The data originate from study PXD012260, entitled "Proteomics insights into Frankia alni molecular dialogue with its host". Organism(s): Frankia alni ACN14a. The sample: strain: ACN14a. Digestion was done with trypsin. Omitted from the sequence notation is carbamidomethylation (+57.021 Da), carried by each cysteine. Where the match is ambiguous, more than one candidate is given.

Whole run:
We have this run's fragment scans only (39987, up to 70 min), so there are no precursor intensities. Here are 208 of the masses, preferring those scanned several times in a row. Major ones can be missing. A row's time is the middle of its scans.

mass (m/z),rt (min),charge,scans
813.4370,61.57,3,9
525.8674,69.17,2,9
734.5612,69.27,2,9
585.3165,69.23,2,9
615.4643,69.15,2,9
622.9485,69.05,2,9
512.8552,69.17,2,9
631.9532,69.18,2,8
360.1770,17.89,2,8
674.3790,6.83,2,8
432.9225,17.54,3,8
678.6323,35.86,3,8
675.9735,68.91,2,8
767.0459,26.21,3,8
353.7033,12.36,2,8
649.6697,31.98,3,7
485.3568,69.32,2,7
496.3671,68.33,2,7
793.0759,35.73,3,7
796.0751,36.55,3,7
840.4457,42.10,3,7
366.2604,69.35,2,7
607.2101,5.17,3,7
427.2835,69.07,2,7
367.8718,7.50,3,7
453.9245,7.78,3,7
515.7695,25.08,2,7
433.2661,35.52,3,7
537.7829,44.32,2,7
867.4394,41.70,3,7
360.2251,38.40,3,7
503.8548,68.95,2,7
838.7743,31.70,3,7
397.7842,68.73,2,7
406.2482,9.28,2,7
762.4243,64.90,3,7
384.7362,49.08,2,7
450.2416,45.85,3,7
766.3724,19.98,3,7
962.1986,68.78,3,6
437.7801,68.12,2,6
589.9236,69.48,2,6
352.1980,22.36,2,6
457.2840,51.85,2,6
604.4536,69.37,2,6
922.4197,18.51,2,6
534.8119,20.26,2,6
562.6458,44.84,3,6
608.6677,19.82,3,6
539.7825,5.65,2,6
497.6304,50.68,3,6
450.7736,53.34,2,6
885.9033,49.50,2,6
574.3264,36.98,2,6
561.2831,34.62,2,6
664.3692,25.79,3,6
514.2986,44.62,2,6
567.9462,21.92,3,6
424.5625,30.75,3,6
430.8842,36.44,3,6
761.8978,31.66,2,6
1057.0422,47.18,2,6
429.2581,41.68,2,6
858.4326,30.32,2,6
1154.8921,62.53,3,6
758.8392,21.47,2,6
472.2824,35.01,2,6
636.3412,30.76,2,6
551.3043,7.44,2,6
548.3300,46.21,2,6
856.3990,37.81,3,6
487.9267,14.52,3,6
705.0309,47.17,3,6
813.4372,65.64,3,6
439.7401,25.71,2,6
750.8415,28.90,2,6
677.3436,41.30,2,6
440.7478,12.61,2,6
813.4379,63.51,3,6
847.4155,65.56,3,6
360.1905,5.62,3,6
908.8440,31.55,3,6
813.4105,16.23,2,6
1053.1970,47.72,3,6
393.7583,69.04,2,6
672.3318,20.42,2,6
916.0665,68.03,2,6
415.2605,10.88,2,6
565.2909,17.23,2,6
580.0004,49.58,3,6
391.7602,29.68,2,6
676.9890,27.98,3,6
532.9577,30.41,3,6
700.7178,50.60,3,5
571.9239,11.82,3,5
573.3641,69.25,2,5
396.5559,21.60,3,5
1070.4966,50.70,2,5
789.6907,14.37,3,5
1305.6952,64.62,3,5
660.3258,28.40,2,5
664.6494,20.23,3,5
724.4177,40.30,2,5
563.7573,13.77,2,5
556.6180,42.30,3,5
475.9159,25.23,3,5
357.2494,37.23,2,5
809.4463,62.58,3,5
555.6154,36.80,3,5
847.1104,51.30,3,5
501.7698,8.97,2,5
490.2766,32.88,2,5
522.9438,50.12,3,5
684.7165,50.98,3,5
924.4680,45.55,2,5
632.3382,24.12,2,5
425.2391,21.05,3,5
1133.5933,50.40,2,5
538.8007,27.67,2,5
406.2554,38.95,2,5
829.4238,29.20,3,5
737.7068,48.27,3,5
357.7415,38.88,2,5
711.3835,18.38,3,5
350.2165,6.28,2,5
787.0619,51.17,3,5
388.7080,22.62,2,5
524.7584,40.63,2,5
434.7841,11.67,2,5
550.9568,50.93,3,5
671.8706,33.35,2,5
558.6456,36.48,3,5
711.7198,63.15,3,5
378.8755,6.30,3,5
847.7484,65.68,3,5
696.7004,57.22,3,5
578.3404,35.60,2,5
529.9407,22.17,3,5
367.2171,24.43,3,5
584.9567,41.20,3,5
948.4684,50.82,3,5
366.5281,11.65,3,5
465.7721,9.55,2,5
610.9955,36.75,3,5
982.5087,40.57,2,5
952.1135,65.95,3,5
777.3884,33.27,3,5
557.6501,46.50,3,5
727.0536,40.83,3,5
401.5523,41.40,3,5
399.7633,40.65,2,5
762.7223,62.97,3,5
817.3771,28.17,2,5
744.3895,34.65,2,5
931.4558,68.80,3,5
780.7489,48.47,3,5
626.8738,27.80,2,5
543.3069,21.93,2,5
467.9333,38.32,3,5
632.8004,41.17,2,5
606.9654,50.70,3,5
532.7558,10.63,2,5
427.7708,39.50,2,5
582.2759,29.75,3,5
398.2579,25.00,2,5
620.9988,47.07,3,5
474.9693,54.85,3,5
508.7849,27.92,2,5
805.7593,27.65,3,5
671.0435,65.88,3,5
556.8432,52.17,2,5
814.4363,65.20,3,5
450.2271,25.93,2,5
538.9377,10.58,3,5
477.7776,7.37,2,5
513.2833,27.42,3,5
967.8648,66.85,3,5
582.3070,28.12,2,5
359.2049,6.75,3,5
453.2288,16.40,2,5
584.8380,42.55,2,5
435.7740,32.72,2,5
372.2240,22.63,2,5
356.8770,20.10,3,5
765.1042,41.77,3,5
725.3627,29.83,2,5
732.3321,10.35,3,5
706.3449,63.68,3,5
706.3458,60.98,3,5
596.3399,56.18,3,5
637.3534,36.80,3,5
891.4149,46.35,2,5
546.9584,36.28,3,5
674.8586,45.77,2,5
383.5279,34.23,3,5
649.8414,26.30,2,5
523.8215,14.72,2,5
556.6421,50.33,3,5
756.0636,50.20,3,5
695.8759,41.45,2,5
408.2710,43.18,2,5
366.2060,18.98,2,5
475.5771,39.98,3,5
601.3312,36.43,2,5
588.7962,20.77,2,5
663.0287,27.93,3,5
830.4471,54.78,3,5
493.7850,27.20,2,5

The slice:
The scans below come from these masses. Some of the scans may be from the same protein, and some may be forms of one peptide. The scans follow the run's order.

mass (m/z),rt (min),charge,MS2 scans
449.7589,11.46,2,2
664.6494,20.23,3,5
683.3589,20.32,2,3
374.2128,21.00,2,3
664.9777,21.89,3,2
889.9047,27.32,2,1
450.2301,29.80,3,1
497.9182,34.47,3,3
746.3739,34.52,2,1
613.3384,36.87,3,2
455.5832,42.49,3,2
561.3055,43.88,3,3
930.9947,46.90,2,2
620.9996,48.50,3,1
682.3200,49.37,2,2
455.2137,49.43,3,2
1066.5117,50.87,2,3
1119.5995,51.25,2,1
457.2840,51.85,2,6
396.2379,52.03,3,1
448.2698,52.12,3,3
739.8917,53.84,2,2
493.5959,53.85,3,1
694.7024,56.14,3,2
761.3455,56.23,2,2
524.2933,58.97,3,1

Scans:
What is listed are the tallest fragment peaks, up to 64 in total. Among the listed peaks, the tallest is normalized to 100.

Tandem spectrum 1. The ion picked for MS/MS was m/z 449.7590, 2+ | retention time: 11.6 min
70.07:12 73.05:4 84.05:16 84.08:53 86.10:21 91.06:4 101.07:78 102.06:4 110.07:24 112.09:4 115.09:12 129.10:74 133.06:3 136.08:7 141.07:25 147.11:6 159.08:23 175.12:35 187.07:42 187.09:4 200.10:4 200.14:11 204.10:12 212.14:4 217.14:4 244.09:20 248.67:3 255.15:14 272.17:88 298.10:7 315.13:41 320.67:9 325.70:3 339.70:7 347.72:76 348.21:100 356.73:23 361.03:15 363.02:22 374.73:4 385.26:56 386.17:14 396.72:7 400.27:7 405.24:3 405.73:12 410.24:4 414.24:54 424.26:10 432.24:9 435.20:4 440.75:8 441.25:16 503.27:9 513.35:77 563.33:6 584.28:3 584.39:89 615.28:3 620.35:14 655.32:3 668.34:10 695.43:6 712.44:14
Possible identities:
1) ADQAKLPR (confidence 99%)
Peak identities: 70.07 = immonium P, 84.05 = immonium Q-NH3, 84.08 = immonium K-NH3, 86.10 = immonium L/I, 101.07 = immonium Q, 112.09 = immonium R-NH3, 159.08 = a2, 175.12 = y1, 187.07 = b2, 200.10 = int. QA, 200.14 = int. AK, 244.09 = int. DQ, 248.67 = y4-NH3^2, 255.15 = y2-NH3, 272.17 = y2, 298.10 = b3-NH3, 315.13 = b3, 348.21 = y6-NH3^2, 356.73 = y6^2, 385.26 = y3, 386.17 = b4, 405.24 = y7-H2O^2, 405.73 = y7-NH3^2, 414.24 = y7^2, 440.75 = parent-H2O^2, 441.25 = parent-NH3^2, 513.35 = y4, 584.39 = y5, 695.43 = y6-NH3, 712.44 = y6

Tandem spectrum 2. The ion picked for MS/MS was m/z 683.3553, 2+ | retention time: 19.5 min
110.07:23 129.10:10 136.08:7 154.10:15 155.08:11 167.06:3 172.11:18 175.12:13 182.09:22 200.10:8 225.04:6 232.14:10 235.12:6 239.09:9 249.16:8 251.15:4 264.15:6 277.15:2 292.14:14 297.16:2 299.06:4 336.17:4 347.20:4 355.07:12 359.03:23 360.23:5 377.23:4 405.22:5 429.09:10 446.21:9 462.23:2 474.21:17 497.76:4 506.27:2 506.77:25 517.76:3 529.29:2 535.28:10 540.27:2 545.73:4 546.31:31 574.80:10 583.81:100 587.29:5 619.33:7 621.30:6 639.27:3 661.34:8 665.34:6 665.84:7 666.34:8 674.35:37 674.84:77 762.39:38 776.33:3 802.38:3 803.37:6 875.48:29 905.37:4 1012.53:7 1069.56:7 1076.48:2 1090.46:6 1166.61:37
Possible identities:
1) QAPGHLTDWKGR (confidence 99%)
Peak identities: 110.07 = immonium H, 155.08 = int. PG, 172.11 = a2, 175.12 = y1, 182.09 = b2-H2O, 200.10 = b2, 232.14 = y2, 251.15 = int. HL, 292.14 = int. PGH, 297.16 = b3, 336.17 = b4-H2O, 360.23 = y3, 405.22 = int. PGHL, 474.21 = b5-NH3, 497.76 = y8-H2O^2, 506.27 = int. PGHLT, 506.77 = y8^2, 529.29 = y4-NH3, 535.28 = y9^2, 546.31 = y4, 574.80 = y10-H2O^2, 583.81 = y10^2, 587.29 = b6-NH3, 619.33 = y11^2, 621.30 = int. PGHLTD, 661.34 = y5, 674.35 = parent-H2O^2, 674.84 = parent-NH3^2, 762.39 = y6, 802.38 = b8-H2O, 803.37 = b8-NH3, 875.48 = y7, 1012.53 = y8, 1069.56 = y9, 1166.61 = y10

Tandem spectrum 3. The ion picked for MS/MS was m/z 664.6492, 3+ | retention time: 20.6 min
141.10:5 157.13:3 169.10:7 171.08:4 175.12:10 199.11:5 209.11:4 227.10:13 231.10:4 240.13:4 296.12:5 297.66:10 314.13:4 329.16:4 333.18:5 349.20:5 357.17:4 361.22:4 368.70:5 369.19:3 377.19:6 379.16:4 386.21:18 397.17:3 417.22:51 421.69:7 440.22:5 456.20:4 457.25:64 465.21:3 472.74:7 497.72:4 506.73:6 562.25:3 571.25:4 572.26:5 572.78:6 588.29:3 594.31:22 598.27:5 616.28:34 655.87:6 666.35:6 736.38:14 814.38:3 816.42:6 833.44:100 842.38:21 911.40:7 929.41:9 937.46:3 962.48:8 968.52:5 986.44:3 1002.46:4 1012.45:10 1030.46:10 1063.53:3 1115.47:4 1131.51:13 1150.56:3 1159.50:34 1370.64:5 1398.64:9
Possible identities:
1) GRDWTPESTEPAAHPNAR (confidence 99%)
Peak identities: 141.10 = int. PA-CO, 169.10 = int. PA, 175.12 = y1, 199.11 = int. TP, 227.10 = int. PE, 231.10 = int. TE, 240.13 = int. PAA, 296.12 = int. PES-H2O, 297.66 = y5^2, 314.13 = int. PES, 329.16 = b3, 333.18 = y6^2, 357.17 = b6^2, 368.70 = y7^2, 377.19 = int. PAAH, 417.22 = y8^2, 421.69 = b7^2, 440.22 = y4-NH3, 456.20 = b8-H2O^2, 457.25 = y4, 465.21 = b8^2, 472.74 = y9-H2O^2, 506.73 = b9-H2O^2, 571.25 = b10-H2O^2, 588.29 = a5, 594.31 = y5, 598.27 = b5-H2O, 616.28 = b5, 736.38 = y7, 814.38 = a7, 816.42 = y8-NH3, 833.44 = y8, 842.38 = b7, 911.40 = b8-H2O, 929.41 = b8, 962.48 = y9, 1002.46 = a9, 1012.45 = b9-H2O, 1030.46 = b9, 1063.53 = y10, 1131.51 = a10, 1150.56 = y11, 1159.50 = b10, 1370.64 = a13, 1398.64 = b13

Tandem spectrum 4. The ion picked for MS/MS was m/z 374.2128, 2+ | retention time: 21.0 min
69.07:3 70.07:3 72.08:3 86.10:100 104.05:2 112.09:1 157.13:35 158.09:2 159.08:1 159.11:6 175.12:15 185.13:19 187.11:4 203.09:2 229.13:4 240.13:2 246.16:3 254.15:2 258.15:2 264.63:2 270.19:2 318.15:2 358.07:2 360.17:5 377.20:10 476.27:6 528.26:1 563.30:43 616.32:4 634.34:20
Possible identities:
1) IASVMAR (confidence 99%)
Peak identities: 72.08 = immonium V, 86.10 = immonium L/I, 104.05 = immonium M, 112.09 = immonium R-NH3, 157.13 = a2, 158.09 = y1-NH3, 159.08 = int. AS, 159.11 = int. SV-CO, 175.12 = y1, 185.13 = b2, 187.11 = int. SV, 203.09 = int. MA, 229.13 = y2-NH3, 240.13 = int. ASV-H2O, 246.16 = y2, 254.15 = b3-H2O, 258.15 = int. ASV, 318.15 = int. SVM, 360.17 = y3-NH3, 377.20 = y3, 476.27 = y4, 563.30 = y5, 616.32 = y6-H2O, 634.34 = y6

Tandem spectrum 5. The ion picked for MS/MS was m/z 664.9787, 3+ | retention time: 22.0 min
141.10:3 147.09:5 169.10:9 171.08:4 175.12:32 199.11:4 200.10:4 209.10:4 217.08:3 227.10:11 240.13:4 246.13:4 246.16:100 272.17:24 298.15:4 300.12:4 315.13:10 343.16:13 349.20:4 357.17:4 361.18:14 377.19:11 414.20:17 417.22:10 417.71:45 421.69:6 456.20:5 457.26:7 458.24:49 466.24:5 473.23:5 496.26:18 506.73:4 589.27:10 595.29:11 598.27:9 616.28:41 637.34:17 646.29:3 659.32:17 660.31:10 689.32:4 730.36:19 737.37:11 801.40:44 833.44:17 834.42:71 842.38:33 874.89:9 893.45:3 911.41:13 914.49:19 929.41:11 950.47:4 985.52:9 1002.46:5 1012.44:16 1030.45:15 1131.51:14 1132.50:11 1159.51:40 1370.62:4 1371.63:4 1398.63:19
Against scan 3, this peptide measures about 0.99 Da heavier. Recurring here: that scan's b6^2, b7, b7^2, b8, b9, b10, b13 and y1. Moved by the same mass, divided by the ion's charge: that scan's y4 to 458.24, y5 to 595.29, y5^2 to 298.15, y7 to 737.37, y8 to 834.42.
Possible identities:
1) GRDWTPESTEPAAHPN(deam)AR (confidence 99%)
Peak identities: 141.10 = int. PA-CO, 169.10 = int. PA, 175.12 = y1, 199.11 = int. TP, 209.10 = int. AH, 217.08 = int. ES, 227.10 = int. PE, 246.16 = y2, 298.15 = y5^2, 357.17 = b6^2, 361.18 = y3, 377.19 = int. PAAH, 417.71 = y8^2, 421.69 = b7^2, 456.20 = b8-H2O^2, 458.24 = y4, 473.23 = y9-H2O^2, 506.73 = b9-H2O^2, 589.27 = int. PAAHPN(deam), 595.29 = y5, 598.27 = b5-H2O, 616.28 = b5, 689.32 = y13^2, 737.37 = y7, 834.42 = y8, 842.38 = b7, 911.41 = b8-H2O, 929.41 = b8, 1002.46 = a9, 1012.44 = b9-H2O, 1030.45 = b9, 1131.51 = a10, 1159.51 = b10, 1398.63 = b13

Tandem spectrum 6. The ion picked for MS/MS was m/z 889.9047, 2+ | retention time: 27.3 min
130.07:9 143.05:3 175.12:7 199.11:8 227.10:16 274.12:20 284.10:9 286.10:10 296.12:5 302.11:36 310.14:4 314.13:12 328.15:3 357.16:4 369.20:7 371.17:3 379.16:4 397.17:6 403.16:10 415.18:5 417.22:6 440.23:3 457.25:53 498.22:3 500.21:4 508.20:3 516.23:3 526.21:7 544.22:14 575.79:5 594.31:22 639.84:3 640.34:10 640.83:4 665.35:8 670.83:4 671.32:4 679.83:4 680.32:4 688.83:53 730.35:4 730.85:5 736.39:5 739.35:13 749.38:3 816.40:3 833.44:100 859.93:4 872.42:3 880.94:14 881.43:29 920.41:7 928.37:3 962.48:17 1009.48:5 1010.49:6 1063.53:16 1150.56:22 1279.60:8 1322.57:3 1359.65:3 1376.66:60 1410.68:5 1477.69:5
Compared with scan 3, the neutral mass is about 213.13 Da lighter. Recurring here: that scan's y4, y5, y7, y8, y8^2, y9, y10 and y11. Moved by the same mass: that scan's b5 to 403.16 (b3 here).
Possible identities:
1) DWTPESTEPAAHPNAR (confidence 99%)
Peak identities: 175.12 = y1, 199.11 = int. TP, 227.10 = int. PE, 274.12 = a2, 284.10 = b2-H2O, 296.12 = int. PES-H2O, 302.11 = b2, 310.14 = int. TPE-H2O, 314.13 = int. PES, 328.15 = int. TPE, 403.16 = b3, 415.18 = int. TPES, 417.22 = y8^2, 440.23 = y4-NH3, 457.25 = y4, 500.21 = b4, 544.22 = int. PESTE, 575.79 = y11^2, 594.31 = y5, 665.35 = y6, 679.83 = y13-H2O^2, 680.32 = y13-NH3^2, 688.83 = y13^2, 730.35 = y14-H2O^2, 730.85 = y14-H2O^2 iso1, 736.39 = y7, 739.35 = y14^2, 816.40 = y8-NH3, 833.44 = y8, 928.37 = b8-H2O, 962.48 = y9, 1063.53 = y10, 1150.56 = y11, 1279.60 = y12, 1322.57 = b12, 1376.66 = y13, 1477.69 = y14

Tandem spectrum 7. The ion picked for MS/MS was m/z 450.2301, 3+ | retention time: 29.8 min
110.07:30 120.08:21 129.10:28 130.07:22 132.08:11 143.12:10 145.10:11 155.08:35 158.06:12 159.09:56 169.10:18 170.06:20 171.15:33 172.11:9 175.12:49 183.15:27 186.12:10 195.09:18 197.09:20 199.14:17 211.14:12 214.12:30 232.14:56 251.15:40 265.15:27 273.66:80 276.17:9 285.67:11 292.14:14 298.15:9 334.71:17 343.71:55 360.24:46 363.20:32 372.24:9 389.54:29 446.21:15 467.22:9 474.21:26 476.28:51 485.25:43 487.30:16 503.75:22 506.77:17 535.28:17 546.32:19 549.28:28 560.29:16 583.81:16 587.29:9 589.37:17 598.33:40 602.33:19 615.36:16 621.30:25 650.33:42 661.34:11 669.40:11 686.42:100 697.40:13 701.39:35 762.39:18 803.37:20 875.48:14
Relative to scan 2, the neutral mass is about 17.03 Da lighter. Shared peaks include scan 2's y3, y4, y5, y6, y7, y8^2, y9^2 and y10^2.
Possible identities:
1) (pyro)-QAPGHLTDWKGR (confidence 99%)
Peak identities: 110.07 = immonium H, 155.08 = a2, 159.09 = immonium W, 172.11 = y3-NH3^2, 175.12 = y1, 232.14 = y2, 265.15 = y4-NH3^2, 273.66 = y4^2, 292.14 = int. PGH, 360.24 = y3, 389.54 = y10^3, 446.21 = a5, 467.22 = int. HLTD, 474.21 = b5, 506.77 = y8^2, 535.28 = y9^2, 546.32 = y4, 583.81 = y10^2, 587.29 = b6, 621.30 = int. PGHLTD, 661.34 = y5, 762.39 = y6, 803.37 = b8, 875.48 = y7
Further peaks fit a co-eluting peptide: ARQELVTWSTR, charge 3, m/z 449.58; its peaks: 276.17 = y2, 363.20 = y3, 485.25 = b4, 549.28 = y4, 598.33 = b5, 650.33 = y5, 697.40 = b6

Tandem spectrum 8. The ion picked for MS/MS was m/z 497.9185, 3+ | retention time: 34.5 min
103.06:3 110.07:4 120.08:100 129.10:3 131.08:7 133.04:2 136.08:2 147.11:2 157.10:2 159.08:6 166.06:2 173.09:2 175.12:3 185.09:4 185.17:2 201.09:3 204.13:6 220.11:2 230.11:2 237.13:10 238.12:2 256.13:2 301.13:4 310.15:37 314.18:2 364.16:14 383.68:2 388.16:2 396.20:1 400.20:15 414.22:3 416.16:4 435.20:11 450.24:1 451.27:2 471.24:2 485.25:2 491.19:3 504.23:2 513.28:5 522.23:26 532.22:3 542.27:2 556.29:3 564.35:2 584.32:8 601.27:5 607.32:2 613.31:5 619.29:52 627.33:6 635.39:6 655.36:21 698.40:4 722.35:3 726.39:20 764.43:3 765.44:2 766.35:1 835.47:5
Possible identities:
1) VHYIAAAFPSACGK (confidence 99%)
Peak identities: 110.07 = immonium H, 120.08 = immonium F, 129.10 = y1-H2O, 131.08 = int. SA-CO, 133.04 = immonium C(cam), 136.08 = immonium Y, 147.11 = y1, 157.10 = int. PS-CO, 159.08 = int. SA, 185.09 = int. PS, 204.13 = y2, 237.13 = b2, 238.12 = int. PSA-H2O, 256.13 = int. PSA, 301.13 = int. HY, 310.15 = y6^2, 364.16 = y3, 383.68 = y7^2, 400.20 = b3, 414.22 = int. HYI, 416.16 = int. PSAC, 435.20 = y4, 485.25 = int. HYIA, 504.23 = y5-H2O, 513.28 = b4, 522.23 = y5, 584.32 = b5, 601.27 = y6-H2O, 619.29 = y6, 655.36 = b6, 698.40 = a7, 726.39 = b7, 766.35 = y7

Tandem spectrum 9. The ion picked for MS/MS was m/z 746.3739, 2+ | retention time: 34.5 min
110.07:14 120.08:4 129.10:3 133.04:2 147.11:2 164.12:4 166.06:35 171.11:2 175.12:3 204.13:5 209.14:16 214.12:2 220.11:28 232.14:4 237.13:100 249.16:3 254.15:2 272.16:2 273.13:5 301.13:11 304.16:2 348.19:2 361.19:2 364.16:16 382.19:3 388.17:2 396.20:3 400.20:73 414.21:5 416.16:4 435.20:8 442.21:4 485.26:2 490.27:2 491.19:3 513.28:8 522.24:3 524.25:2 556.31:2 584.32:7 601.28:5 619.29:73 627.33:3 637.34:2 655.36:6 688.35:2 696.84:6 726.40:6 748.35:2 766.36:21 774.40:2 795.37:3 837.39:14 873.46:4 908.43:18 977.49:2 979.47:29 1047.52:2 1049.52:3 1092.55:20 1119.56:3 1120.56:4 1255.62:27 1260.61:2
The same neutral mass as scan 8, at another charge and at about the same time. Shared peaks include that scan's b7, y1, y2, y3, y4, y5, y6 and y7.
Possible identities:
1) VHYIAAAFPSACGK (confidence 99%)
Peak identities: 110.07 = immonium H, 120.08 = immonium F, 129.10 = y1-H2O, 133.04 = immonium C(cam), 147.11 = y1, 204.13 = y2, 209.14 = a2, 214.12 = int. AAA, 237.13 = b2, 273.13 = int. HY-CO, 301.13 = int. HY, 348.19 = int. YIA, 361.19 = int. AAAF, 364.16 = y3, 382.19 = b3-H2O, 400.20 = b3, 414.21 = int. HYI, 416.16 = int. PSAC, 435.20 = y4, 513.28 = b4, 522.24 = y5, 584.32 = b5, 601.28 = y6-H2O, 619.29 = y6, 655.36 = b6, 696.84 = y13^2, 726.40 = b7, 748.35 = y7-H2O, 766.36 = y7, 837.39 = y8, 873.46 = b8, 908.43 = y9, 979.47 = y10, 1092.55 = y11, 1255.62 = y12

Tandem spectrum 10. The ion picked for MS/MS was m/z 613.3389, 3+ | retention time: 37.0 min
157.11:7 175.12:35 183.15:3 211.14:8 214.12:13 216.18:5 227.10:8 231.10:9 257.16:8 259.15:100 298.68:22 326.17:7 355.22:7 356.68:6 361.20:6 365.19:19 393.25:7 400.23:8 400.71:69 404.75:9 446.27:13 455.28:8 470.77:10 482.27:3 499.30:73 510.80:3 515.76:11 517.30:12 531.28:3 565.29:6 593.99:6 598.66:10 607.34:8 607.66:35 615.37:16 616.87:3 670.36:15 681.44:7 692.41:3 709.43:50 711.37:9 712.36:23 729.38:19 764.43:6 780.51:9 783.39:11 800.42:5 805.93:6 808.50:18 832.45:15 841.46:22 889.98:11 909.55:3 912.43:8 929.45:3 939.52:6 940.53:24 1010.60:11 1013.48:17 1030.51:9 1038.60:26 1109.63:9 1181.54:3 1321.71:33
Possible identities:
1) RATAVPLVTEAPDWRR (confidence 99%)
Peak identities: 157.11 = y1-H2O, 175.12 = y1, 183.15 = int. PL-CO, 211.14 = int. PL, 231.10 = int. TE, 259.15 = y3^2, 298.68 = b6^2, 355.22 = b7^2, 356.68 = y5-NH3^2, 365.19 = y5^2, 400.23 = b4, 400.71 = y6^2, 404.75 = b8^2, 446.27 = b9-H2O^2, 455.28 = b9^2, 482.27 = b5-NH3, 499.30 = b5, 510.80 = b10-H2O^2, 515.76 = y8^2, 517.30 = y3, 565.29 = y9^2, 607.34 = parent-H2O^3, 607.66 = parent-NH3^3, 670.36 = y11^2, 681.44 = a7, 692.41 = b7-NH3, 709.43 = b7, 711.37 = y5-H2O, 712.36 = y5-NH3, 729.38 = y5, 780.51 = a8, 783.39 = y6-NH3, 800.42 = y6, 805.93 = y14^2, 808.50 = b8, 832.45 = b15^2, 841.46 = y15^2, 909.55 = b9, 912.43 = y7-NH3, 929.45 = y7, 1010.60 = a10, 1013.48 = y8-NH3, 1030.51 = y8, 1038.60 = b10, 1109.63 = b11, 1321.71 = b13

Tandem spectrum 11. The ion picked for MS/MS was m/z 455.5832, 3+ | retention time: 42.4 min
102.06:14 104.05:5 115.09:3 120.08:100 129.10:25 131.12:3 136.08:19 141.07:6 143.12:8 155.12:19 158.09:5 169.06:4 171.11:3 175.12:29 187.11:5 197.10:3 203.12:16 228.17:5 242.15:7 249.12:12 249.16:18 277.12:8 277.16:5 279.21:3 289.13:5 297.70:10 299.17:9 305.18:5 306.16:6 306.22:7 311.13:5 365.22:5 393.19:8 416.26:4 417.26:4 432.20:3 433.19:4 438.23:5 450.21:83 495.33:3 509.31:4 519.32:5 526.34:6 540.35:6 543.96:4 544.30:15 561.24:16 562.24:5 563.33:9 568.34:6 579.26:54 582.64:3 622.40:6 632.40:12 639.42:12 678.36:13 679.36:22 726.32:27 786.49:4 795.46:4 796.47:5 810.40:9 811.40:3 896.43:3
Possible identities:
1) VKLQGLFEGSMR (confidence 98%)
Peak identities: 102.06 = immonium E, 104.05 = immonium M, 120.08 = immonium F, 143.12 = int. GL-CO, 158.09 = y1-NH3, 171.11 = int. GL, 175.12 = y1, 197.10 = y3^2, 228.17 = b2, 242.15 = int. LQ, 249.12 = int. FE-CO, 277.12 = int. FE, 289.13 = y2-NH3, 299.17 = int. LQG, 306.16 = y2, 393.19 = y3, 432.20 = y4-H2O, 433.19 = y4-NH3, 450.21 = y4, 509.31 = b5-NH3, 526.34 = b5, 561.24 = y5-H2O, 579.26 = y5, 622.40 = b6-NH3, 639.42 = b6, 726.32 = y6, 786.49 = b7, 896.43 = y8

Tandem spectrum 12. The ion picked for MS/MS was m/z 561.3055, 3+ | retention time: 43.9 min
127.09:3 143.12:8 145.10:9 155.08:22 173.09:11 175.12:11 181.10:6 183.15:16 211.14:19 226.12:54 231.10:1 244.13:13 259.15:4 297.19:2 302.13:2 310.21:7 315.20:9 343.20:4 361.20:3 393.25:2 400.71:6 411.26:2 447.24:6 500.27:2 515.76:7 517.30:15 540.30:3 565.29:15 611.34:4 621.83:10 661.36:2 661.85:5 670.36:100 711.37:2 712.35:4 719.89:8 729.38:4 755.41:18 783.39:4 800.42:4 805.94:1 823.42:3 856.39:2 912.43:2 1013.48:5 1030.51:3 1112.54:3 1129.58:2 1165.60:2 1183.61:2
Relative to scan 10, this peptide measures about 156.10 Da lighter. Recurring here: scan 10's y5, y6, y6^2, y8, y8^2, y9^2, y11^2 and y14^2. Moved by the same mass: that scan's b4 to 244.13 (b3 here), b5 to 343.20 (b4 here), b13 to 1165.60 (b12 here).
Possible identities:
1) ATAVPLVTEAPDWRR (confidence 99%)
Peak identities: 145.10 = a2, 155.08 = b2-H2O, 173.09 = b2, 175.12 = y1, 183.15 = int. PL-CO, 211.14 = int. PL, 226.12 = b3-H2O, 231.10 = int. TE, 244.13 = b3, 259.15 = y3^2, 302.13 = int. TEA, 310.21 = int. VPL, 315.20 = a4, 343.20 = b4, 400.71 = y6^2, 411.26 = int. PLVT, 500.27 = y3-NH3, 515.76 = y8^2, 517.30 = y3, 540.30 = int. PLVTE, 565.29 = y9^2, 611.34 = int. PLVTEA, 621.83 = y10^2, 661.36 = y11-H2O^2, 661.85 = y11-NH3^2, 670.36 = y11^2, 711.37 = y5-H2O, 712.35 = y5-NH3, 719.89 = y12^2, 729.38 = y5, 755.41 = y13^2, 783.39 = y6-NH3, 800.42 = y6, 805.94 = y14^2, 912.43 = y7-NH3, 1013.48 = y8-NH3, 1030.51 = y8, 1112.54 = y9-NH3, 1129.58 = y9, 1165.60 = b12

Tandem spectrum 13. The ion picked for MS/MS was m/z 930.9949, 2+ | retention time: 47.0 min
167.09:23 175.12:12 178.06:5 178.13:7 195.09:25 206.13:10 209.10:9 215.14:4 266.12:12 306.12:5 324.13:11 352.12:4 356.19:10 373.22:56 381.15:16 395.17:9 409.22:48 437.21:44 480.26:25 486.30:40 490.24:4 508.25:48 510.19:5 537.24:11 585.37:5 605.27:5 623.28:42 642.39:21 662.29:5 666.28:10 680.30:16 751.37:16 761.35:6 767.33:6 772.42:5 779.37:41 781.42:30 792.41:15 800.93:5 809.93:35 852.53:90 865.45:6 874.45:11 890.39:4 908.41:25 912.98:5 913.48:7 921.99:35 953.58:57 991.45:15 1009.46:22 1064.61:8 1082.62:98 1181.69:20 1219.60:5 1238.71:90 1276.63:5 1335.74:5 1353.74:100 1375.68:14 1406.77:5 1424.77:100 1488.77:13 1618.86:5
Possible identities:
1) LEGHADGVETPLGVLPTR (confidence 99%)
Peak identities: 167.09 = int. GH-CO, 175.12 = y1, 195.09 = int. GH, 209.10 = int. HA, 215.14 = a2, 266.12 = int. GHA, 306.12 = int. EGH-H2O, 324.13 = int. EGH, 356.19 = y3-NH3, 373.22 = y3, 381.15 = int. GHAD, 395.17 = int. EGHA, 409.22 = a4, 437.21 = b4, 480.26 = a5, 486.30 = y4, 490.24 = b5-H2O, 508.25 = b5, 585.37 = y5, 605.27 = b6-H2O, 623.28 = b6, 642.39 = y6, 662.29 = b7-H2O, 680.30 = b7, 751.37 = a8, 761.35 = b8-H2O, 772.42 = y15-H2O^2, 779.37 = b8, 781.42 = y15^2, 800.93 = y16-H2O^2, 809.93 = y16^2, 852.53 = y8, 865.45 = y17-H2O^2, 874.45 = y17^2, 908.41 = b9, 921.99 = parent-H2O^2, 953.58 = y9, 991.45 = b10-H2O, 1009.46 = b10, 1064.61 = y10-H2O, 1082.62 = y10, 1181.69 = y11, 1219.60 = b12, 1238.71 = y12, 1276.63 = b13, 1353.74 = y13, 1375.68 = b14, 1406.77 = y14-H2O, 1424.77 = y14, 1488.77 = b15, 1618.86 = y16

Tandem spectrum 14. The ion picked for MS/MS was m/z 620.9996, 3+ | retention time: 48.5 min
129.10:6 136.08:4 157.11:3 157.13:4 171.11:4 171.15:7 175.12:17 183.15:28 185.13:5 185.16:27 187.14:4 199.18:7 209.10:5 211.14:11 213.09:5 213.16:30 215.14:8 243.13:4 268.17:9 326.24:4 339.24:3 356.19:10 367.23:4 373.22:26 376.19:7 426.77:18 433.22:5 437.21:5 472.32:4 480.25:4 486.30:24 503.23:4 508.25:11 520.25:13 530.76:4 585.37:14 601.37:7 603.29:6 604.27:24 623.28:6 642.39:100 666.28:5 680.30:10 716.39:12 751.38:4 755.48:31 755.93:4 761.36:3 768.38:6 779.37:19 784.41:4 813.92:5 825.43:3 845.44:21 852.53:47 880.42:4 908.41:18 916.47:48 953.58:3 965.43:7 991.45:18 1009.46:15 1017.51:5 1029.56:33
Same neutral mass as scan 13, at another charge, but 2 min later. Shared peaks include that scan's b10, y1, y3, y4, y5, y6, y8 and y9.
Possible identities:
1) LEGHADGVETPLGVLPTR (confidence 99%)
Peak identities: 157.11 = y1-H2O, 171.11 = int. LG, 175.12 = y1, 183.15 = int. PL-CO, 209.10 = int. HA, 211.14 = int. PL, 215.14 = a2, 243.13 = b2, 268.17 = int. PLG, 356.19 = y3-NH3, 367.23 = int. PLGV, 373.22 = y3, 426.77 = y8^2, 480.25 = a5, 486.30 = y4, 508.25 = b5, 585.37 = y5, 623.28 = b6, 642.39 = y6, 680.30 = b7, 751.38 = a8, 755.48 = y7, 761.36 = b8-H2O, 779.37 = b8, 784.41 = b16-H2O^2, 852.53 = y8, 880.42 = a9, 908.41 = b9, 953.58 = y9, 991.45 = b10-H2O, 1009.46 = b10
Further peaks fit a co-eluting peptide: VLIAEDEALIR, charge 2, m/z 621.36; its peaks: 213.16 = b2, 326.24 = b3, 472.32 = y4, 601.37 = y5, 716.39 = y6, 845.44 = y7, 916.47 = y8, 1029.56 = y9

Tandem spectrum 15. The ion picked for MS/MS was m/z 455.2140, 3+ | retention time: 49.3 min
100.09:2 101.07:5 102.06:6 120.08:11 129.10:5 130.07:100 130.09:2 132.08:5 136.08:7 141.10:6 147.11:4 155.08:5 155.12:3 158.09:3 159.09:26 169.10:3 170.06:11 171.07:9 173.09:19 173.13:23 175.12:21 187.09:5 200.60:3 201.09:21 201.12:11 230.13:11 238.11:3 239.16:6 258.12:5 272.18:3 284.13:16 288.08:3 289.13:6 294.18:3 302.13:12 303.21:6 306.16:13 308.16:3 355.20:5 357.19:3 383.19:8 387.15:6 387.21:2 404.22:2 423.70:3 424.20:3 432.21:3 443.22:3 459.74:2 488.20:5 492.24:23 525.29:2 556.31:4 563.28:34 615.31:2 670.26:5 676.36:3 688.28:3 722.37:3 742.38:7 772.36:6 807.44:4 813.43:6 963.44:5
Possible identities:
1) AETVGDDIAWMR (confidence 99%)
Peak identities: 102.06 = immonium E, 158.09 = y1-NH3, 159.09 = immonium W, 173.09 = a2, 175.12 = y1, 201.09 = b2, 238.11 = y3-NH3^2, 284.13 = b3-H2O, 288.08 = int. GDD, 289.13 = y2-NH3, 302.13 = b3, 306.16 = y2, 383.19 = b4-H2O, 387.15 = int. VGDD, 492.24 = y3, 563.28 = y4, 670.26 = b7-H2O, 676.36 = y5, 688.28 = b7, 963.44 = y8

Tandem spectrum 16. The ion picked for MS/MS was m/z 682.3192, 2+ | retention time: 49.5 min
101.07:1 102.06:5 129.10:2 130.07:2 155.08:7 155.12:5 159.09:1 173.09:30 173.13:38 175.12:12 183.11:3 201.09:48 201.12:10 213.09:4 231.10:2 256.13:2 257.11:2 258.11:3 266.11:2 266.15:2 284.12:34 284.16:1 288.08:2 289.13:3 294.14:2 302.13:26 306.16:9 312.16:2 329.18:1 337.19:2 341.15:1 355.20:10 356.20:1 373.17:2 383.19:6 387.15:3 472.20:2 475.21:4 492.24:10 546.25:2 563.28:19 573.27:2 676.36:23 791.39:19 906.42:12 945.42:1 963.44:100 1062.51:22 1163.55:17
The same neutral mass as scan 15, at another charge and at about the same time. The peaks in common include scan 15's b2, b3, y1, y2, y3, y4, y5 and y8.
Possible identities:
1) AETVGDDIAWMR (confidence 99%)
Peak identities: 102.06 = immonium E, 159.09 = immonium W, 173.09 = a2, 175.12 = y1, 201.09 = b2, 213.09 = int. ET-H2O, 231.10 = int. ET, 284.12 = b3-H2O, 288.08 = int. GDD, 289.13 = y2-NH3, 302.13 = b3, 306.16 = y2, 373.17 = int. TVGD, 383.19 = b4-H2O, 475.21 = y3-NH3, 492.24 = y3, 546.25 = y4-NH3, 563.28 = y4, 573.27 = y10-H2O^2, 676.36 = y5, 791.39 = y6, 906.42 = y7, 945.42 = y8-H2O, 963.44 = y8, 1062.51 = y9, 1163.55 = y10

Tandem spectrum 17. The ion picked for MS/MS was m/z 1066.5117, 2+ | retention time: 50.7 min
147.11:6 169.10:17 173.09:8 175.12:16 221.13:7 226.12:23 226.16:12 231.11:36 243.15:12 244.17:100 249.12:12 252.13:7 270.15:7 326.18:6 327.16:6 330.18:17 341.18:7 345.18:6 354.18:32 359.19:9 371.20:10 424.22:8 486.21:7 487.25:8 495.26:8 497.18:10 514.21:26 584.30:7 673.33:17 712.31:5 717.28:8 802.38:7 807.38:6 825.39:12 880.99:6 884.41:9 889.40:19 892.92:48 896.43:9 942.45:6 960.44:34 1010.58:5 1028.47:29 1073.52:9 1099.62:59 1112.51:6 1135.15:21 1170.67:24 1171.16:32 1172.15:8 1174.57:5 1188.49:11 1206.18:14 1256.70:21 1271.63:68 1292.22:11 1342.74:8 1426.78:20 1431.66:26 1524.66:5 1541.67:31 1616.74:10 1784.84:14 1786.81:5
Possible identities:
1) FTVPAGQCPTIASEWQDPK (confidence 99%)
Peak identities: 147.11 = y1, 169.10 = int. PA, 221.13 = a2, 226.12 = int. PAG, 226.16 = y2-H2O, 231.11 = b2-H2O, 244.17 = y2, 249.12 = b2, 330.18 = b3-H2O, 341.18 = y3-H2O, 354.18 = int. PAGQ, 359.19 = y3, 487.25 = y4, 514.21 = int. PAGQC, 673.33 = y5, 802.38 = y6, 884.41 = y16-NH3^2, 889.40 = y7, 892.92 = y16^2, 942.45 = y17^2, 960.44 = y8, 1073.52 = y9, 1174.57 = y10, 1271.63 = y11, 1431.66 = y12, 1616.74 = y14, 1784.84 = y16

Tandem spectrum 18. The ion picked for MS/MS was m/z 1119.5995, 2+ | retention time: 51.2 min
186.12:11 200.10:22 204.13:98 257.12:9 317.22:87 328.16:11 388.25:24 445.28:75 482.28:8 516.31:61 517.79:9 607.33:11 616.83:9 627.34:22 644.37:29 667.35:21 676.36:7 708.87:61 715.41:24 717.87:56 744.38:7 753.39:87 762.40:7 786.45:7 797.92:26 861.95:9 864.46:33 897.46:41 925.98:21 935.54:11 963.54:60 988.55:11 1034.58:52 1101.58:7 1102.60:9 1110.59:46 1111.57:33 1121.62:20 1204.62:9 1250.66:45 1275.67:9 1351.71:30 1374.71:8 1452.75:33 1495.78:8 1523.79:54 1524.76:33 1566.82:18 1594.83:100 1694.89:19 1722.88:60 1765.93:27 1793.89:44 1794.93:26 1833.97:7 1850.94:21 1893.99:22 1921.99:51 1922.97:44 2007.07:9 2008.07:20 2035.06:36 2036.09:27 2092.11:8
Possible identities:
1) RGVFFGSIVASETTAAQAGAIGK (confidence 99%)
Peak identities: 186.12 = y2-H2O, 200.10 = int. AQ, 204.13 = y2, 257.12 = int. QAG, 317.22 = y3, 328.16 = int. AQAG, 388.25 = y4, 445.28 = y5, 516.31 = y6, 607.33 = b5, 616.83 = b12-H2O^2, 627.34 = y7-NH3, 644.37 = y7, 667.35 = b13-H2O^2, 676.36 = b13^2, 715.41 = y8, 717.87 = b14-H2O^2, 753.39 = b15-H2O^2, 762.40 = b15^2, 786.45 = y9, 797.92 = b16^2, 861.95 = b17^2, 864.46 = b8, 897.46 = b18^2, 925.98 = b19^2, 935.54 = a9, 963.54 = b9, 988.55 = y11, 1034.58 = b10, 1110.59 = parent-H2O^2, 1121.62 = b11, 1204.62 = y13, 1250.66 = b12, 1275.67 = y14, 1351.71 = b13, 1374.71 = y15, 1452.75 = b14, 1495.78 = a15, 1523.79 = b15, 1566.82 = a16, 1594.83 = b16, 1694.89 = a17, 1722.88 = b17, 1765.93 = a18, 1793.89 = b18, 1850.94 = b19, 1893.99 = a20, 1921.99 = b20, 2007.07 = y21-H2O, 2008.07 = y21-NH3, 2035.06 = b21, 2092.11 = b22

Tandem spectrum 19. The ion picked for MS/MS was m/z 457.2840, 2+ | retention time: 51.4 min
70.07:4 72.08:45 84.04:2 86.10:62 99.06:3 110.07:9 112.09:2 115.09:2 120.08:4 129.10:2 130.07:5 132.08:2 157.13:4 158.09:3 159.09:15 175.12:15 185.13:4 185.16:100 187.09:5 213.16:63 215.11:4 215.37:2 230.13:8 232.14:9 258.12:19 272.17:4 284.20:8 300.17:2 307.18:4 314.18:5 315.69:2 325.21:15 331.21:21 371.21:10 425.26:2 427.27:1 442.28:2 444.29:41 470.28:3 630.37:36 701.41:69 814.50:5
Possible identities:
1) VLAWIVGR (confidence 99%)
Peak identities: 72.08 = immonium V, 86.10 = immonium L/I, 112.09 = immonium R-NH3, 157.13 = int. LA-CO, 158.09 = y1-NH3, 159.09 = immonium W, 175.12 = y1, 185.13 = int. LA, 185.16 = a2, 213.16 = b2, 215.11 = y2-NH3, 230.13 = int. AW-CO, 232.14 = y2, 258.12 = int. AW, 272.17 = int. WI-CO, 284.20 = b3, 300.17 = int. WI, 307.18 = y5-NH3^2, 314.18 = y3-NH3, 315.69 = y5^2, 331.21 = y3, 371.21 = int. LAW, 427.27 = y4-NH3, 442.28 = a4, 444.29 = y4, 470.28 = b4, 630.37 = y5, 701.41 = y6, 814.50 = y7

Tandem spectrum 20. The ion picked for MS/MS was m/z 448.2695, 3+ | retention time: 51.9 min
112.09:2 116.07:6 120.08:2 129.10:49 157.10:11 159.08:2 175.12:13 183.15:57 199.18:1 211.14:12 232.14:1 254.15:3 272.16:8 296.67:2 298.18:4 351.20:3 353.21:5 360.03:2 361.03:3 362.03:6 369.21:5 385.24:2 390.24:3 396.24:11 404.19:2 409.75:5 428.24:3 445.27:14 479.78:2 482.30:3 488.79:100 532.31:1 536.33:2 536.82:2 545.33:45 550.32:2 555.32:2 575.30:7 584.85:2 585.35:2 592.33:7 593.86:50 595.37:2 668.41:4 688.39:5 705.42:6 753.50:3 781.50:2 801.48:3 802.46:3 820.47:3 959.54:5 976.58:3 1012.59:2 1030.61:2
Possible identities:
1) GVPISAILFGGRR (confidence 99%)
Peak identities: 112.09 = immonium R-NH3, 120.08 = immonium F, 129.10 = a2, 157.10 = b2, 159.08 = int. SA, 175.12 = y1, 183.15 = int. PI-CO, 211.14 = int. PI, 254.15 = b3, 272.16 = int. ISA, 296.67 = y5^2, 298.18 = int. PIS, 353.21 = y6^2, 369.21 = int. PISA, 385.24 = int. ISAI, 396.24 = y11^3, 409.75 = y7^2, 428.24 = y4-NH3, 445.27 = y4, 479.78 = y9-H2O^2, 482.30 = int. PISAI, 488.79 = y9^2, 536.33 = y10-H2O^2, 536.82 = y10-NH3^2, 545.33 = y10^2, 575.30 = y5-NH3, 585.35 = y11-NH3^2, 592.33 = y5, 593.86 = y11^2, 688.39 = y6-NH3, 705.42 = y6, 801.48 = y7-NH3, 959.54 = y9-NH3

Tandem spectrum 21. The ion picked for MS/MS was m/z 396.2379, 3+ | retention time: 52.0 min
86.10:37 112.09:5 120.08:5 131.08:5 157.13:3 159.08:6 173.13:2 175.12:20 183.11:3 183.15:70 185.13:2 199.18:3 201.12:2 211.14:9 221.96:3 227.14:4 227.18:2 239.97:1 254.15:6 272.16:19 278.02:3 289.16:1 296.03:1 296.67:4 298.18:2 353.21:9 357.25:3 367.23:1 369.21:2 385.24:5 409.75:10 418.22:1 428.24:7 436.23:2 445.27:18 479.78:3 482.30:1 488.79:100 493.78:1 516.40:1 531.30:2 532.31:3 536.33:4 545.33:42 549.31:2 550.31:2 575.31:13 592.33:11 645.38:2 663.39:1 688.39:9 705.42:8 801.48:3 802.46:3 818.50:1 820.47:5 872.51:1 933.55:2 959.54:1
Relative to scan 20, the neutral mass is about 156.09 Da lighter. Shared peaks include scan 20's y4, y5, y5^2, y6, y6^2, y7^2, y9^2 and y10^2.
Possible identities:
1) PISAILFGGRR (confidence 99%)
Peak identities: 86.10 = immonium L/I, 112.09 = immonium R-NH3, 120.08 = immonium F, 131.08 = int. SA-CO, 157.13 = int. AI-CO, 159.08 = int. SA, 173.13 = int. IS-CO, 175.12 = y1, 183.11 = int. IS-H2O, 183.15 = a2, 185.13 = int. AI, 199.18 = int. IL-CO, 201.12 = int. IS, 211.14 = b2, 227.18 = int. IL, 254.15 = int. ISA-H2O, 272.16 = int. ISA, 296.67 = y5^2, 298.18 = b3, 353.21 = y6^2, 369.21 = b4, 385.24 = int. ISAI, 409.75 = y7^2, 418.22 = int. FGGR, 428.24 = y4-NH3, 445.27 = y4, 479.78 = y9-H2O^2, 482.30 = b5, 488.79 = y9^2, 536.33 = y10-H2O^2, 545.33 = y10^2, 575.31 = y5-NH3, 592.33 = y5, 688.39 = y6-NH3, 705.42 = y6, 801.48 = y7-NH3, 818.50 = y7, 872.51 = y8-NH3, 959.54 = y9-NH3

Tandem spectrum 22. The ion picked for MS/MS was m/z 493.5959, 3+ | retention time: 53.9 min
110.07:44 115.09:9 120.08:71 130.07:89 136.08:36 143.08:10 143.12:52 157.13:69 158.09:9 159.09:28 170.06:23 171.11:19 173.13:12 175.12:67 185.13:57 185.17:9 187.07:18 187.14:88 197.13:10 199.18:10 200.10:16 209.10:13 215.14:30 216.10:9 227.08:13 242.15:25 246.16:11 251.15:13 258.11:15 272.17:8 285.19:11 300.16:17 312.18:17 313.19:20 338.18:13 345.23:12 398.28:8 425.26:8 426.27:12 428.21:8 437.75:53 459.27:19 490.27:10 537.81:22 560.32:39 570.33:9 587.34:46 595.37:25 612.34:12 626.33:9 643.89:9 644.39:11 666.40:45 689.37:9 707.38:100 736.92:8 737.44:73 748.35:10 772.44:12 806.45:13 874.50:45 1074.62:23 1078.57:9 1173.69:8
Possible identities:
1) TLWGNTVFTNVAR (confidence 99%)
Peak identities: 120.08 = immonium F, 158.09 = y1-NH3, 159.09 = immonium W, 175.12 = y1, 187.14 = a2, 197.13 = b2-H2O, 215.14 = b2, 246.16 = y2, 345.23 = y3, 459.27 = y4, 560.32 = y5, 689.37 = y12^2, 707.38 = y6, 806.45 = y7, 1078.57 = y10

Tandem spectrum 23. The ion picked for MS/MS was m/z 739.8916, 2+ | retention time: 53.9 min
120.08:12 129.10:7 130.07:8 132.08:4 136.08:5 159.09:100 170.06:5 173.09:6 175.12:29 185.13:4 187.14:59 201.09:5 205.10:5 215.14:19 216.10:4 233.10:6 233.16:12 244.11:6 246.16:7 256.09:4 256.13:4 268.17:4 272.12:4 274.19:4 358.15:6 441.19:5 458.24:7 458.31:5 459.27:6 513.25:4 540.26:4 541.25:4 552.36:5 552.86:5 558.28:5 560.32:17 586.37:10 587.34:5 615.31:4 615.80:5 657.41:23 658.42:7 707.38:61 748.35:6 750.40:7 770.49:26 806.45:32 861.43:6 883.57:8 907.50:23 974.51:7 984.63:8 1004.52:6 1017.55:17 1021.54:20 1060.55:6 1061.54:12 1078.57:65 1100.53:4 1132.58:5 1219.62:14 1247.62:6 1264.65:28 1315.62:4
The same neutral mass as scan 22, at another charge and at about the same time. Recurring here: scan 22's b2, y1, y2, y4, y5, y6, y7 and y10.
Possible identities:
1) TLWGNTVFTNVAR (confidence 99%)
Peak identities: 120.08 = immonium F, 159.09 = immonium W, 175.12 = y1, 187.14 = a2, 215.14 = b2, 216.10 = int. NT, 244.11 = int. WG, 246.16 = y2, 358.15 = int. WGN, 458.24 = b4, 459.27 = y4, 560.32 = y5, 707.38 = y6, 806.45 = y7, 907.50 = y8, 1004.52 = y9-NH3, 1021.54 = y9, 1060.55 = y10-H2O, 1061.54 = y10-NH3, 1078.57 = y10, 1247.62 = y11-NH3, 1264.65 = y11
Further peaks fit a co-eluting peptide: KTNDVAGDGTTTATILAQALVR, charge 3, m/z 739.40; its peaks: 274.19 = y2, 458.31 = y4, 586.37 = y5, 657.41 = y6, 770.49 = y7, 883.57 = y8

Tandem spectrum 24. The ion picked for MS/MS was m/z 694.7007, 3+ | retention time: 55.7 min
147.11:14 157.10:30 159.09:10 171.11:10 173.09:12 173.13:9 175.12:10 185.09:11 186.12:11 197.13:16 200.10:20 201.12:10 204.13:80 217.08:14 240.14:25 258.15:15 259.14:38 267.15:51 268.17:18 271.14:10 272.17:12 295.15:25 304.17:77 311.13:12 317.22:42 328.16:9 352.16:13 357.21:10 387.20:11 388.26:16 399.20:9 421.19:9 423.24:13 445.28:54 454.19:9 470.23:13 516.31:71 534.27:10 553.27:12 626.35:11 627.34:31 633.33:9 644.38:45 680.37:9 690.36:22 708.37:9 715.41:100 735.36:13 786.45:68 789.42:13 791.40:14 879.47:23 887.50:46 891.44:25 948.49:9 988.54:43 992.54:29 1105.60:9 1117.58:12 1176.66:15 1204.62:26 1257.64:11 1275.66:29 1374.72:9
Relative to scan 18, the neutral mass is about 156.10 Da lighter. Recurring here: that scan's y6, y7, y8, y9, y11, y13, y14 and y15. Moved by the same mass: scan 18's b8 to 708.37 (b7 here).
Possible identities:
1) GVFFGSIVASETTAAQAGAIGK (confidence 99%)
Peak identities: 147.11 = y1, 157.10 = b2, 171.11 = int. VA, 173.09 = int. TA, 173.13 = int. SI-CO, 186.12 = y2-H2O, 200.10 = int. AQ, 201.12 = int. SI, 204.13 = y2, 217.08 = int. SE, 240.14 = int. GSI-H2O, 258.15 = int. GSI, 267.15 = int. FF-CO, 271.14 = int. AAQ, 295.15 = int. FF, 304.17 = b3, 317.22 = y3, 328.16 = int. AQAG, 352.16 = int. FFG, 357.21 = int. GSIV, 388.26 = y4, 445.28 = y5, 516.31 = y6, 627.34 = y7-NH3, 644.38 = y7, 690.36 = b7-H2O, 708.37 = b7, 715.41 = y8, 786.45 = y9, 887.50 = y10, 988.54 = y11, 1117.58 = y12, 1204.62 = y13, 1257.64 = y14-H2O, 1275.66 = y14, 1374.72 = y15

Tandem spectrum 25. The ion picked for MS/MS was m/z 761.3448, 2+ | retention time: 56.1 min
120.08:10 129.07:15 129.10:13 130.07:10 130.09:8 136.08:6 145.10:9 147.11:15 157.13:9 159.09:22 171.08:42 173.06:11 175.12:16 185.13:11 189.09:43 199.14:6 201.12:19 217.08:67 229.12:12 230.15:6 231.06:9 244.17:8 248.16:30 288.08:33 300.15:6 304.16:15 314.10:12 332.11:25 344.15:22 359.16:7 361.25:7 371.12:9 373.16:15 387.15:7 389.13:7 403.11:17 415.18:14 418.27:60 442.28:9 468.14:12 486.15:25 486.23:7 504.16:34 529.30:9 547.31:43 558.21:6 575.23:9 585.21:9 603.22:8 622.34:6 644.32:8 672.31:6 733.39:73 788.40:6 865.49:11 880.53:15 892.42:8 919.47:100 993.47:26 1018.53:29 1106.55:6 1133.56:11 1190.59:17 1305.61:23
Possible identities:
1) TDDGDVWWEGLTK (confidence 99%)
Peak identities: 129.10 = y1-H2O, 130.09 = y1-NH3, 147.11 = y1, 159.09 = immonium W, 173.06 = int. DG, 189.09 = a2, 217.08 = b2, 230.15 = y2-H2O, 231.06 = int. DD, 248.16 = y2, 288.08 = int. DDG, 300.15 = int. EGL, 314.10 = b3-H2O, 332.11 = b3, 361.25 = y3, 371.12 = b4-H2O, 387.15 = int. DGDV, 389.13 = b4, 403.11 = int. DDGD, 418.27 = y4, 486.15 = b5-H2O, 486.23 = int. WEGL, 504.16 = b5, 529.30 = y5-H2O, 547.31 = y5, 575.23 = a6, 585.21 = b6-H2O, 603.22 = b6, 733.39 = y6, 919.47 = y7, 1018.53 = y8, 1133.56 = y9, 1190.59 = y10, 1305.61 = y11

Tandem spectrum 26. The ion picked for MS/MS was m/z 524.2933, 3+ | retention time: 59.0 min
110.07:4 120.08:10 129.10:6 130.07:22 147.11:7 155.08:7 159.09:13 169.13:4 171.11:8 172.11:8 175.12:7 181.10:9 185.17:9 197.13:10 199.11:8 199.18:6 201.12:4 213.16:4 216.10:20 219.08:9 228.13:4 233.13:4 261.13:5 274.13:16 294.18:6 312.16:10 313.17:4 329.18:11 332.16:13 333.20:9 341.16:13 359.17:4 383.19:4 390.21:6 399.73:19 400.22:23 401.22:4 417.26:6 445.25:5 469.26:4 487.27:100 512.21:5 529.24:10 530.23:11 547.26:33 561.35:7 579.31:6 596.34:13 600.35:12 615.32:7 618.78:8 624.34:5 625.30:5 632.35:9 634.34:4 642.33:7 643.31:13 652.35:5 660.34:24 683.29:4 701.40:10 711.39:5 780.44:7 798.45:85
Possible identities:
1) TNLAM(ox)LIPTLPGWK (confidence 99%)
Peak identities: 129.10 = y1-H2O, 147.11 = y1, 155.08 = int. PG, 159.09 = immonium W, 171.11 = int. PT-CO, 181.10 = int. PT-H2O, 199.11 = int. PT, 216.10 = b2, 219.08 = int. AM(ox), 228.13 = int. NL, 233.13 = int. M(ox)L-CO, 261.13 = int. M(ox)L, 312.16 = b3-NH3, 329.18 = b3, 332.16 = int. LAM(ox), 333.20 = y2, 341.16 = int. PGW, 383.19 = b4-NH3, 390.21 = y3, 399.73 = y7^2, 400.22 = b4, 445.25 = int. LAM(ox)L, 469.26 = y4-H2O, 487.27 = y4, 529.24 = b5-H2O, 530.23 = b5-NH3, 547.26 = b5, 596.34 = b6-CH4SO, 600.35 = y5, 632.35 = a6, 642.33 = b6-H2O, 643.31 = b6-NH3, 652.35 = int. PTLPGW, 660.34 = b6, 701.40 = y6, 780.44 = y7-H2O, 798.45 = y7

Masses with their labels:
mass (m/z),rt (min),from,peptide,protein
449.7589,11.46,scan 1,ADQAKLPR,pckG
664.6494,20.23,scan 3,GRDWTPESTEPAAHPNAR,pckG
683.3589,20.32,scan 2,QAPGHLTDWKGR,pckG
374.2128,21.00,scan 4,IASVMAR,pckG
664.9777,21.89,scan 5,GRDWTPESTEPAAHPN(deam)AR,pckG
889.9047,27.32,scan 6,DWTPESTEPAAHPNAR,pckG
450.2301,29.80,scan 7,(pyro)-QAPGHLTDWKGR,pckG
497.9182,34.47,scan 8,VHYIAAAFPSACGK,pckG
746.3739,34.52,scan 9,VHYIAAAFPSACGK,pckG
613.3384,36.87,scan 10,RATAVPLVTEAPDWRR,pckG
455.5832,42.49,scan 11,VKLQGLFEGSMR,pckG
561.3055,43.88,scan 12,ATAVPLVTEAPDWRR,pckG
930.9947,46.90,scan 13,LEGHADGVETPLGVLPTR,pckG
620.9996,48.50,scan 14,LEGHADGVETPLGVLPTR,pckG
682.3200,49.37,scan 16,AETVGDDIAWMR,pckG
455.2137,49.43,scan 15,AETVGDDIAWMR,pckG
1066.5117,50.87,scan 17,FTVPAGQCPTIASEWQDPK,pckG
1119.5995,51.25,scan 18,RGVFFGSIVASETTAAQAGAIGK,pckG
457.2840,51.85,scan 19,VLAWIVGR,pckG
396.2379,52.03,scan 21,PISAILFGGRR,pckG
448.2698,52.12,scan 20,GVPISAILFGGRR,pckG
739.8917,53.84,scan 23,TLWGNTVFTNVAR,pckG
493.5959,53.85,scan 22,TLWGNTVFTNVAR,pckG
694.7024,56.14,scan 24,GVFFGSIVASETTAAQAGAIGK,pckG
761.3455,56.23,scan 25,TDDGDVWWEGLTK,pckG
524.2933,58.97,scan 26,TNLAM(ox)LIPTLPGWK,pckG

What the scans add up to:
- Scans 1, 2, 3, 4, 5, 6, 7, 8, 9, 10, 11, 12, 13, 14, 15, 16, 17, 18, 19, 20, 21, 22, 23, 24, 25 and 26: 20 peptides of Phosphoenolpyruvate carboxykinase [GTP] (pckG, Q0RCJ7). These scans cover residues 111-122, 236-242, 263-302, 336-458, 488-495 and 521-546 of its 607 residues.